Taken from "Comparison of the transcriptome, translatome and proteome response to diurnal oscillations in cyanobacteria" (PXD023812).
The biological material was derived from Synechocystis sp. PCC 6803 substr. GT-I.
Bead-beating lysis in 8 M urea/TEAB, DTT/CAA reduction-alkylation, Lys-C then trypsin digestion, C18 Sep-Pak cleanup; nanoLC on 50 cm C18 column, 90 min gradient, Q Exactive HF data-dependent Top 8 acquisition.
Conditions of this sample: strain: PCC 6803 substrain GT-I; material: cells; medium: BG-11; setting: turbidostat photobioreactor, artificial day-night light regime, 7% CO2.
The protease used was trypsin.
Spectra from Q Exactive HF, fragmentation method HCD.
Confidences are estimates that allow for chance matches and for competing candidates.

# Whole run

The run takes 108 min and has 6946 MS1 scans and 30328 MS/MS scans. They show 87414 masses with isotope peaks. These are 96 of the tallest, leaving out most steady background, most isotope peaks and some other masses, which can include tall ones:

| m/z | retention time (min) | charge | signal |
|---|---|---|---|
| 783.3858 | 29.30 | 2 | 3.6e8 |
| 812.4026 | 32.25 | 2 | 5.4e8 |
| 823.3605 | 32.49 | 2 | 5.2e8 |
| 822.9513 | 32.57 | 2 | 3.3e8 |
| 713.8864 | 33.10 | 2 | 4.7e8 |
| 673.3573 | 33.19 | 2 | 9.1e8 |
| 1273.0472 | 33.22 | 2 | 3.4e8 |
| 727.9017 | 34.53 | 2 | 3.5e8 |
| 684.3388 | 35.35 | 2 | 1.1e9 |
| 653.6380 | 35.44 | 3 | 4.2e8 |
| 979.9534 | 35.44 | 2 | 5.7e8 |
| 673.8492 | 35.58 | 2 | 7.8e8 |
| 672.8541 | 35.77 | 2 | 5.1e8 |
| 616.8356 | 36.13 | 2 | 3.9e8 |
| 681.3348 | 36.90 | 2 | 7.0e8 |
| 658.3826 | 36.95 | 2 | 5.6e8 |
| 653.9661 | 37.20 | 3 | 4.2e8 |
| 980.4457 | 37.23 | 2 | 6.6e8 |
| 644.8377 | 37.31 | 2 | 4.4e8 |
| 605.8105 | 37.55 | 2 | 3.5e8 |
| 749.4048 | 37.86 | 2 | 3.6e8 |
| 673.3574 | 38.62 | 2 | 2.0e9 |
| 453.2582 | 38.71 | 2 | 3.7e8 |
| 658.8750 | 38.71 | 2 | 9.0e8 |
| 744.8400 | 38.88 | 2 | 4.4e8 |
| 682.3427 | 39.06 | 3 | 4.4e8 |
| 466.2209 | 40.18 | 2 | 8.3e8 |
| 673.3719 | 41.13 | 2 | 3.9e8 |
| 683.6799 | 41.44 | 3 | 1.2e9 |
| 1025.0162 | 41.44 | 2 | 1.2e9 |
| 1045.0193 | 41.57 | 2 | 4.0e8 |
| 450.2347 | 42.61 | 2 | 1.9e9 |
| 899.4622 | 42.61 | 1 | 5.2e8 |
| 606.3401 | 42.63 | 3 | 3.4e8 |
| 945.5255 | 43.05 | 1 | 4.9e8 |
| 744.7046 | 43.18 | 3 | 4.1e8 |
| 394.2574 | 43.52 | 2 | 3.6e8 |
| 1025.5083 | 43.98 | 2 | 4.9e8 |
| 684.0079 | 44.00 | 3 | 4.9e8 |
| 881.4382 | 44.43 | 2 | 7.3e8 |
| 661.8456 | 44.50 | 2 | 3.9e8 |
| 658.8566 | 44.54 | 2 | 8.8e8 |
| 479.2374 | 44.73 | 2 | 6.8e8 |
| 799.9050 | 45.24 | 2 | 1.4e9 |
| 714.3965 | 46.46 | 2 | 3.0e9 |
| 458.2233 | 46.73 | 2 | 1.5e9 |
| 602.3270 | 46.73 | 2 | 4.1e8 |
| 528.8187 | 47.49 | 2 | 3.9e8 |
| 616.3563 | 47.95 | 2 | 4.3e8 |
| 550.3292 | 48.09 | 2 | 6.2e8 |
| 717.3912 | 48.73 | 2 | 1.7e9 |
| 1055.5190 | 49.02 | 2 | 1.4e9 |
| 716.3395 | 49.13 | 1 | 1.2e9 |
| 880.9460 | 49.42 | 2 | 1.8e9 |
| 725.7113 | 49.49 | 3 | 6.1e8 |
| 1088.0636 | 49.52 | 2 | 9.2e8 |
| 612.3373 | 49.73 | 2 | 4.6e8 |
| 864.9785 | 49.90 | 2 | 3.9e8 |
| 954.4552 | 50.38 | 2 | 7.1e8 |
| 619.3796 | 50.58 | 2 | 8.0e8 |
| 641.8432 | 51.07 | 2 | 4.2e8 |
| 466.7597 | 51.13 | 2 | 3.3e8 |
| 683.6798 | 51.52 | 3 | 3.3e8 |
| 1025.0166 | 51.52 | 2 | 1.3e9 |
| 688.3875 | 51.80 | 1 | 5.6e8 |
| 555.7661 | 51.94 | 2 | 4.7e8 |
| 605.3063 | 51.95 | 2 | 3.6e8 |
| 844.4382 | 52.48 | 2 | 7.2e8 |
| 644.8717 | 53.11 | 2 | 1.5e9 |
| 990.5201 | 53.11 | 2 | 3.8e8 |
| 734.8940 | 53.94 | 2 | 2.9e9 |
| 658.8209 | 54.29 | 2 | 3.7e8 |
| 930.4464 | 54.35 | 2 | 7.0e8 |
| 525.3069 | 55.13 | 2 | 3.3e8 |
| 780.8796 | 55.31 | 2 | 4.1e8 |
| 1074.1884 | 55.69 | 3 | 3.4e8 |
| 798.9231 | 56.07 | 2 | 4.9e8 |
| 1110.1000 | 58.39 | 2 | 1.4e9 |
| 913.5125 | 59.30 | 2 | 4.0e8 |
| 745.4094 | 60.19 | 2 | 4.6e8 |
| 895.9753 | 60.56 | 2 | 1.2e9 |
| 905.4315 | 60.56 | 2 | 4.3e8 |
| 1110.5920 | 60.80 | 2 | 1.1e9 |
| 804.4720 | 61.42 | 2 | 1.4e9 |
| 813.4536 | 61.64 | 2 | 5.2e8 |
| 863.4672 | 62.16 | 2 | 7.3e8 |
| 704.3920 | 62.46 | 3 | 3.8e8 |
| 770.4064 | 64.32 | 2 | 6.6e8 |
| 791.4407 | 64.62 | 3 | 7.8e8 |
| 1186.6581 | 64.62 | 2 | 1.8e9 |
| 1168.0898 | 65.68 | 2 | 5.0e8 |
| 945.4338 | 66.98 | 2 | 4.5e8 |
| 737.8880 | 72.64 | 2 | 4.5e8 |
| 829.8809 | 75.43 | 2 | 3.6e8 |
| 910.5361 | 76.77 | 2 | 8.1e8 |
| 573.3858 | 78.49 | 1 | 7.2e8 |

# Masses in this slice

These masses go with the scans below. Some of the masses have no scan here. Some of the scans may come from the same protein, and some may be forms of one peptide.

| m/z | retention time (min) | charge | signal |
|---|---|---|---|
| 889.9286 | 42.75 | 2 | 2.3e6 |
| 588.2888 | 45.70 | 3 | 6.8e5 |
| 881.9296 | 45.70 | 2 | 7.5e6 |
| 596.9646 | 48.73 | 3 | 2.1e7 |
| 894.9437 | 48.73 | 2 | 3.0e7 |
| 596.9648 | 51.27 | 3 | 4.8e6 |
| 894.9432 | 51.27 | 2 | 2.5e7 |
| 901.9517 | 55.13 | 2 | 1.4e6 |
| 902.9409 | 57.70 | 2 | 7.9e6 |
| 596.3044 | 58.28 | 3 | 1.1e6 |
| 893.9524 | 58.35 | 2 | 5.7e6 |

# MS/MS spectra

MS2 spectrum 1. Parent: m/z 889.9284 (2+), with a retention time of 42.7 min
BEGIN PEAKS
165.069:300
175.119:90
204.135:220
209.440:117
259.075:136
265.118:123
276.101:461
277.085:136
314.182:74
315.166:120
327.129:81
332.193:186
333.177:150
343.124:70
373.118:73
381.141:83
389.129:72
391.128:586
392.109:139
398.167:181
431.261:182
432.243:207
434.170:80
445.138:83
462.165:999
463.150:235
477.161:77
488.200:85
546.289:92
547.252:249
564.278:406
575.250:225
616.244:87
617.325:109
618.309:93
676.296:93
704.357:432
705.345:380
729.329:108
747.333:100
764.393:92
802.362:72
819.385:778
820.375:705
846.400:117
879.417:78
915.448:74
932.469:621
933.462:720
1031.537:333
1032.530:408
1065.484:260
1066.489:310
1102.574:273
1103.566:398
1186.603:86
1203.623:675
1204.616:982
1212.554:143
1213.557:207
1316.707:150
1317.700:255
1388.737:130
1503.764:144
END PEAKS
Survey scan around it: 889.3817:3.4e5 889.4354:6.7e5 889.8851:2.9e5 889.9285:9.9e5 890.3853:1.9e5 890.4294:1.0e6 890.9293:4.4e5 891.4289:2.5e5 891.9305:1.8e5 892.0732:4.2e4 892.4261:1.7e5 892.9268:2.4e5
Match: M[Oxidation]QDAITAVIN[Deamidated]SADVQ[Deamidated]GK
Chance of being right: 0.50
Could also be: M[Oxidation]QDAITAVIN[Deamidated]SADVQGK selected as M+1 (confidence 0.45)
Deamidation and a 13C precursor both add about 1 Da.
Fragment annotation (best match):
- 462.165: b4
- 1204.616: y12
- 933.462: y9
- 820.375: y8
- 391.128: b3
- 276.101: b2
- 1032.530: y10
- 1103.566: y11
- 705.345: y7
- 1317.700: y13
- 547.252: a5
- 575.250: b5
- 204.135: y2
- 432.243: y4
- 398.167: b4-CH4SO
- 333.177: y3
- 1503.764: y15
- 259.075: b2-NH3
- 1388.737: y14
- 315.166: y3-H2O
- 846.400: b8
- 729.329: b7-H2O
- 747.333: b7
- 618.309: y6
- 676.296: b6
- 1186.603: y12-H2O
- 445.138: b4-NH3
- 327.129: b3-CH4SO
- 434.170: a4
- 915.448: y9-H2O
- 373.118: b3-H2O
- 802.362: y8-H2O
- 389.129: int N[Deamidated]SAD

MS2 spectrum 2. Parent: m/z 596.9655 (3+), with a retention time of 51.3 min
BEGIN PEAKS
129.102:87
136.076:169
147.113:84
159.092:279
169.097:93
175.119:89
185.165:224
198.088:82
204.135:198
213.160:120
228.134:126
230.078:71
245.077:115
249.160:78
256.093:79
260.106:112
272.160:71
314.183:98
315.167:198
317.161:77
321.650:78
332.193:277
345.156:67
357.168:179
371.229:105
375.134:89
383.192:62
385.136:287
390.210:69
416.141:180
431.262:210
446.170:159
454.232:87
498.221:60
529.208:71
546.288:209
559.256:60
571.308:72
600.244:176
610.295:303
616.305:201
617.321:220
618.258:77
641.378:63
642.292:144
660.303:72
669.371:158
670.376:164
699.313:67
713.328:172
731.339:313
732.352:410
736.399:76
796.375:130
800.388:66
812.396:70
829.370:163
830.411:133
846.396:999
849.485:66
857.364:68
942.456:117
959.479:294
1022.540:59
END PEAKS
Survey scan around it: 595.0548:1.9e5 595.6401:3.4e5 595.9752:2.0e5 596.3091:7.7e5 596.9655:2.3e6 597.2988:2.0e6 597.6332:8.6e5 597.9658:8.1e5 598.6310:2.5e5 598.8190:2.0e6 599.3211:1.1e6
Match: MQDAITAVINS[Formyl]ADVQGK
Chance of being right: 0.90
Fragment annotation:
- 846.396: y8
- 732.352: y7
- 731.339: b7
- 959.479: y9
- 332.193: y3
- 185.165: int VI-CO
- 617.321: y6
- 431.262: y4
- 546.288: y5
- 315.167: y3-NH3
- 204.135: y2
- 416.141: int NS[Formyl]AD
- 713.328: b7-H2O
- 829.370: y8-NH3
- 446.170: b4
- 642.292: b6-H2O
- 830.411: b8
- 228.134: int IN
- 213.160: int VI
- 942.456: y9-NH3
- 260.106: b2
- 314.183: y3-H2O
- 375.134: b3
- 129.102: y1-H2O
- 147.113: y1
- 660.303: b6
- 230.078: int NS[Formyl]
- 272.160: int TAV
- 812.396: b8-H2O
- 559.256: b5

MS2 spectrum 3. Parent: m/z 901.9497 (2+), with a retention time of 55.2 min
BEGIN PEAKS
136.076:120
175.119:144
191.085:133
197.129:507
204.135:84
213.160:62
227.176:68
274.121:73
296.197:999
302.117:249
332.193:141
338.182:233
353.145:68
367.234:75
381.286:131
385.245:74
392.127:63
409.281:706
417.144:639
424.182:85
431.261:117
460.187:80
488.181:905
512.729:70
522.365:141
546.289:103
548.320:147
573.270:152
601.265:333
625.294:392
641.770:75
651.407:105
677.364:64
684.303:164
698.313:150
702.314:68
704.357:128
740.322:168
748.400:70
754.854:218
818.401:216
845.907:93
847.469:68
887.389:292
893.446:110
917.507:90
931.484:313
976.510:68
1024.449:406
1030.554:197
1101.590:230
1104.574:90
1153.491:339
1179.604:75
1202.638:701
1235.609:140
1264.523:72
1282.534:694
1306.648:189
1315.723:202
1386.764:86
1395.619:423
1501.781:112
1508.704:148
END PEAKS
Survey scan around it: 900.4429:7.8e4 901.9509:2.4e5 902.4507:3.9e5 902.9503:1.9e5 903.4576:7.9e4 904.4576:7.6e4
Compared with scan 2, the neutral mass is about 14.01 Da heavier. The peaks in common include scan 2's y2, y3, y4 and y5.
Match: [Acetyl]-MQDAITAVINSADVQGK
Chance of being right: 0.99
Fragment annotation:
- 488.181: b4
- 1202.638: y12
- 417.144: b3
- 601.265: b5
- 931.484: y9
- 302.117: b2
- 1101.590: y11
- 818.401: y8
- 1315.723: y13
- 1030.554: y10
- 684.303: b6-H2O
- 573.270: a5
- 332.193: y3
- 704.357: y7
- 431.261: y4
- 1501.781: y15
- 893.446: precursor-NH3²⁺
- 546.289: y5
- 1386.764: y14
- 204.135: y2
- 460.187: a4
- 385.245: int ITAV
- 274.121: a2
- 702.314: b6

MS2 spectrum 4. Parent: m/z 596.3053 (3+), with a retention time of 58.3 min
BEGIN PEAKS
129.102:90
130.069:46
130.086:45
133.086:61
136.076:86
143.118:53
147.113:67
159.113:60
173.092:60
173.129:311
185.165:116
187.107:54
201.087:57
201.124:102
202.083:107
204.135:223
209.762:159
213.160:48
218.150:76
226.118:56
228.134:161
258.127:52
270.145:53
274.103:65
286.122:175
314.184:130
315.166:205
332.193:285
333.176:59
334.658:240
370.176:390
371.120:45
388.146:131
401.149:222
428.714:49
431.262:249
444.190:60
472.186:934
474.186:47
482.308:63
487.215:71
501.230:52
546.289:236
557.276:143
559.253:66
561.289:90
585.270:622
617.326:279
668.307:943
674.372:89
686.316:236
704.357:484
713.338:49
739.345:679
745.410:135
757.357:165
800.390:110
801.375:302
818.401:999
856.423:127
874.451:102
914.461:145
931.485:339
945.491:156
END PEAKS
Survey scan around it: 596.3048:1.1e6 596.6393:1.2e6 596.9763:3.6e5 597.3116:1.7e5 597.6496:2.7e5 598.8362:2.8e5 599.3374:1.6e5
Against scan 2, this peptide measures about 1.98 Da lighter. Recurring here: that scan's y1, y2, y3, y4, y5 and y6.
Match: [Delta:H(2)C(2)]-MQDAITAVINSADVQGK
Chance of being right: 0.85
Could also be: something else (confidence 0.15)
Fragment annotation:
- 818.401: y8
- 668.307: b6-H2O
- 472.186: b4
- 739.345: b7-H2O
- 585.270: b5
- 704.357: y7
- 931.485: y9
- 801.375: y8-NH3
- 332.193: y3
- 617.326: y6
- 431.262: y4
- 546.289: y5
- 686.316: b6
- 204.135: y2
- 401.149: b3
- 315.166: y3-NH3
- 286.122: b2
- 757.357: b7
- 228.134: int IN
- 914.461: y9-NH3
- 557.276: a5
- 388.146: int NSAD
- 314.184: y3-H2O
- 856.423: b8
- 185.165: int VI-CO
- 800.390: y8-H2O
- 202.083: int NS
- 129.102: y1-H2O
- 147.113: y1
- 274.103: int SAD
- 444.190: a4
- 173.092: int TA
- 187.107: y2-NH3
- 258.127: a2
- 213.160: int VI
- 130.069: a1
- 130.086: y1-NH3

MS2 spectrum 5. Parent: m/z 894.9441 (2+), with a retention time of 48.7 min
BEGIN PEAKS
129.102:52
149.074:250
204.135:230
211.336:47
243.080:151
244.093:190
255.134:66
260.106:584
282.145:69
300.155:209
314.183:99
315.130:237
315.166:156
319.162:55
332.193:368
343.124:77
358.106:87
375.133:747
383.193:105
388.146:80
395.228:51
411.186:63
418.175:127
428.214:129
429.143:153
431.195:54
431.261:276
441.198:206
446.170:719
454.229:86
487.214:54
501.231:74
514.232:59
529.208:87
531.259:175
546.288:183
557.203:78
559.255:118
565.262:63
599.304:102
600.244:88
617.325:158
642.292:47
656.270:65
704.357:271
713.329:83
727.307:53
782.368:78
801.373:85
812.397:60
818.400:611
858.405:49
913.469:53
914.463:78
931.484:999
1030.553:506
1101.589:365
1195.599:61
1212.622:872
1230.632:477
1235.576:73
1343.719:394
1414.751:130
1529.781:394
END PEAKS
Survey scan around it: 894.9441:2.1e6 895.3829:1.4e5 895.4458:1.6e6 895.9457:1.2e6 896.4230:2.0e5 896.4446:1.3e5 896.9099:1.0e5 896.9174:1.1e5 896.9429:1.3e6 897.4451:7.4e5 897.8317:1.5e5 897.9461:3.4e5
Same neutral mass as scan 2, at another charge, but 3 min earlier. A modification may sit on another residue here, which would move the fragments between the two sites. Shared peaks include that scan's b3, b4, b5, y2, y3, y4, y5 and y6.
Match: MQDAIT[Formyl]AVINSADVQGK
Chance of being right: 0.90
Fragment annotation:
- 931.484: y9
- 1212.622: y12-H2O
- 375.133: b3
- 446.170: b4
- 818.400: y8
- 260.106: b2
- 1030.553: y10
- 1230.632: y12
- 1529.781: y15
- 1343.719: y13
- 332.193: y3
- 1101.589: y11
- 431.261: y4
- 704.357: y7
- 315.130: int QDA
- 204.135: y2
- 300.155: int DAI
- 244.093: int QD
- 546.288: y5
- 531.259: a5
- 617.325: y6
- 315.166: y3-NH3
- 429.143: b4-NH3
- 243.080: b2-NH3
- 1414.751: y14
- 428.214: int QDAI
- 418.175: a4
- 559.255: b5
- 314.183: y3-H2O
- 358.106: b3-NH3
- 801.373: y8-NH3
- 388.146: int NSAD
- 914.463: y9-NH3
- 913.469: y9-H2O
- 129.102: y1-H2O
- 858.405: b8

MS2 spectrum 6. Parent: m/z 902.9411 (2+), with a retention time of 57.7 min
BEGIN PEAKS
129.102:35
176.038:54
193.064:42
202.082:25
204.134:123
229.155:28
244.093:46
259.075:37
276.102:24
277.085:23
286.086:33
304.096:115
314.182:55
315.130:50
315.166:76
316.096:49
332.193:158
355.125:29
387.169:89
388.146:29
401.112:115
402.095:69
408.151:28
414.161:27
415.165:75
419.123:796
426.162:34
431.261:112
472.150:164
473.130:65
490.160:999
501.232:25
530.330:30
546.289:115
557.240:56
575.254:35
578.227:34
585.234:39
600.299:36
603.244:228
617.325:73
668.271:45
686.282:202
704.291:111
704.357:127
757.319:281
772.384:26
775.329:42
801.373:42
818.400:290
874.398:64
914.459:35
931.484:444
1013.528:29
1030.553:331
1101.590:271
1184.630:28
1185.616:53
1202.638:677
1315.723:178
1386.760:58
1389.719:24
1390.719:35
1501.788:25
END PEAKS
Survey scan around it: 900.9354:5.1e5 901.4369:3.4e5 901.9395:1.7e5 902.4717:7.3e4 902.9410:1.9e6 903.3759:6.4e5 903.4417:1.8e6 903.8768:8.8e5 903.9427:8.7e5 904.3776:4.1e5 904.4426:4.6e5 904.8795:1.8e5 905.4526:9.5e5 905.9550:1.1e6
Relative to scan 2, the neutral mass is about 15.99 Da heavier. The peaks in common include scan 2's y2, y3, y4, y5 and y6.
Match: [Formyl]-M[Oxidation]QDAITAVINSADVQGK
Chance of being right: 0.85
Could also be: something else (confidence 0.15)
Fragment annotation:
- 490.160: b4
- 419.123: b3
- 1202.638: y12
- 931.484: y9
- 1030.553: y10
- 818.400: y8
- 757.319: b7-H2O
- 1101.590: y11
- 603.244: b5
- 686.282: b6-H2O
- 1315.723: y13
- 472.150: b4-H2O
- 332.193: y3
- 704.357: y7
- 204.134: y2
- 304.096: b2
- 401.112: b3-H2O
- 546.289: y5
- 431.261: y4
- 704.291: b6
- 315.166: y3-NH3
- 617.325: y6
- 402.095: b3-NH3
- 473.130: b4-NH3
- 874.398: b8
- 1386.760: y14
- 314.182: y3-H2O
- 176.038: b1
- 1185.616: y12-NH3
- 315.130: int QDA
- 244.093: int QD
- 775.329: b7
- 801.373: y8-NH3
- 585.234: b5-H2O
- 600.299: y6-NH3
- 129.102: y1-H2O
- 914.459: y9-NH3
- 426.162: b4-CH4SO
- 286.086: b2-H2O
- 1013.528: y10-NH3
- 355.125: b3-CH4SO
- 388.146: int NSAD
- 1184.630: y12-H2O
- 202.082: int NS
- 1501.788: y15
- 276.102: a2

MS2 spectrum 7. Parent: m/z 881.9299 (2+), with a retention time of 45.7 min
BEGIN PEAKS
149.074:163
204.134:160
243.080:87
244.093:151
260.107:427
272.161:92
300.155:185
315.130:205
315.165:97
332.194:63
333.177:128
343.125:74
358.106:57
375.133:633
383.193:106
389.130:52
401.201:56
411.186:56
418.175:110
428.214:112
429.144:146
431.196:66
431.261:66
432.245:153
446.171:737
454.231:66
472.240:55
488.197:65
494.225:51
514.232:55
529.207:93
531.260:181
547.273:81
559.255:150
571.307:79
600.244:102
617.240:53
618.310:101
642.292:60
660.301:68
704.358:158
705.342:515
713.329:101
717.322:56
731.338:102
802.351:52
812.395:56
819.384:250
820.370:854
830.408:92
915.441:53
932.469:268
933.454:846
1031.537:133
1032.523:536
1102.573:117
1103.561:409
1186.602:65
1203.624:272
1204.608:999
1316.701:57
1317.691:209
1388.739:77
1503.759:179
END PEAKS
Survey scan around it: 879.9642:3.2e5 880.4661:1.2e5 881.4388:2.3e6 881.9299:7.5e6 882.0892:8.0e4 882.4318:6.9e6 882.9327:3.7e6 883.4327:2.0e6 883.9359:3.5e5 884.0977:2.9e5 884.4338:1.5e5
Against scan 5, the neutral mass is about 26.03 Da lighter. The peaks in common include scan 5's b2, b3, b4, b5 and y2. Shifted by that mass: that scan's y12 to 1204.608, y13 to 1317.691, y14 to 1388.739, y15 to 1503.759.
Match: MQDAITAVIN[Deamidated]SADVQ[Deamidated]GK
Chance of being right: 0.98
Fragment annotation:
- 1204.608: y12
- 820.370: y8
- 933.454: y9
- 446.171: b4
- 375.133: b3
- 1032.523: y10
- 705.342: y7
- 260.107: b2
- 1103.561: y11
- 1317.691: y13
- 315.130: int QDA
- 300.155: int DAI
- 531.260: a5
- 1503.759: y15
- 204.134: y2
- 432.245: y4
- 244.093: int QD
- 559.255: b5
- 429.144: b4-NH3
- 333.177: y3
- 428.214: int QDAI
- 418.175: a4
- 731.338: b7
- 618.310: y6
- 713.329: b7-H2O
- 315.165: y3-H2O
- 272.161: int TAV
- 830.408: b8
- 243.080: b2-NH3
- 547.273: y5
- 1388.739: y14
- 660.301: b6
- 1186.602: y12-H2O
- 642.292: b6-H2O
- 358.106: b3-NH3
- 812.395: b8-H2O
- 401.201: int DAIT
- 915.441: y9-H2O
- 389.130: int N[Deamidated]SAD
- 802.351: y8-H2O

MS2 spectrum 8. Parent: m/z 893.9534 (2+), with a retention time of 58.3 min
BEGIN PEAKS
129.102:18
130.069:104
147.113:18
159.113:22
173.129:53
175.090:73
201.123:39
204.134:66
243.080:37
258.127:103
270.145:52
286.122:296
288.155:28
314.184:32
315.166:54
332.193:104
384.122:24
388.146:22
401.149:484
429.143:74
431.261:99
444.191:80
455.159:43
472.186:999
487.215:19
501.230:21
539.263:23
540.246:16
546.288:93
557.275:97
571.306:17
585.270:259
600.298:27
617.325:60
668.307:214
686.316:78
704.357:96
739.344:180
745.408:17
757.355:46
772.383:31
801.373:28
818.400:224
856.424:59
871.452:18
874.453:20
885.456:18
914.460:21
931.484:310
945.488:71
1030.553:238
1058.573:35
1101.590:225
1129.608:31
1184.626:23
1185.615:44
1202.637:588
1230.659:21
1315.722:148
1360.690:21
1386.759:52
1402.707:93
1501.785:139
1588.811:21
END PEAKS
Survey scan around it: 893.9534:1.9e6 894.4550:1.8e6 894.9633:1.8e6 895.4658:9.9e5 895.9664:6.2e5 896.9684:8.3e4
The same neutral mass as scan 4, in a different charge state and at about the same time. Recurring here: scan 4's y2, y3, y4, y5, y6, y7, y8 and y9.
Match: [Delta:H(2)C(2)]-MQDAITAVINSADVQGK
Chance of being right: 0.85
Could also be: something else (confidence 0.15)
Fragment annotation:
- 472.186: b4
- 1202.637: y12
- 401.149: b3
- 931.484: y9
- 286.122: b2
- 585.270: b5
- 1030.553: y10
- 1101.590: y11
- 818.400: y8
- 668.307: b6-H2O
- 739.344: b7-H2O
- 1315.722: y13
- 1501.785: y15
- 130.069: a1
- 332.193: y3
- 258.127: a2
- 431.261: y4
- 557.275: a5
- 704.357: y7
- 546.288: y5
- 444.191: a4
- 686.316: b6
- 204.134: y2
- 617.325: y6
- 856.424: b8
- 315.166: y3-NH3
- 1386.759: y14
- 757.355: b7
- 1185.615: y12-NH3
- 455.159: b4-NH3
- 314.184: y3-H2O
- 801.373: y8-NH3
- 600.298: y6-NH3
- 384.122: b3-NH3
- 1184.626: y12-H2O
- 388.146: int NSAD
- 914.460: y9-NH3
- 129.102: y1-H2O
- 147.113: y1

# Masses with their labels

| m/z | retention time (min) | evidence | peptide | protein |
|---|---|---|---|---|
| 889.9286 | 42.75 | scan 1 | M[Oxidation]QDAITAVIN[Deamidated]SADVQ[Deamidated]GK (uncertain) | apcB |
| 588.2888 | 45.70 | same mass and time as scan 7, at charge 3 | MQDAITAVIN[Deamidated]SADVQ[Deamidated]GK | apcB |
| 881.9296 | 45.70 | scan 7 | MQDAITAVIN[Deamidated]SADVQ[Deamidated]GK | apcB |
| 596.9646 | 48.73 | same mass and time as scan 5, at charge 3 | MQDAIT[Formyl]AVINSADVQGK | apcB |
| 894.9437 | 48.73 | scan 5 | MQDAIT[Formyl]AVINSADVQGK | apcB |
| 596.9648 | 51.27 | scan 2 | MQDAITAVINS[Formyl]ADVQGK | apcB |
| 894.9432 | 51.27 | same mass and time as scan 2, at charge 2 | MQDAITAVINS[Formyl]ADVQGK | apcB |
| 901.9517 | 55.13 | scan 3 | [Acetyl]-MQDAITAVINSADVQGK | apcB |
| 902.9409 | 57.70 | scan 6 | [Formyl]-M[Oxidation]QDAITAVINSADVQGK | apcB |
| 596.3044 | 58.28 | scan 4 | [Delta:H(2)C(2)]-MQDAITAVINSADVQGK | apcB |
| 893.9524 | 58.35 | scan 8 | [Delta:H(2)C(2)]-MQDAITAVINSADVQGK | apcB |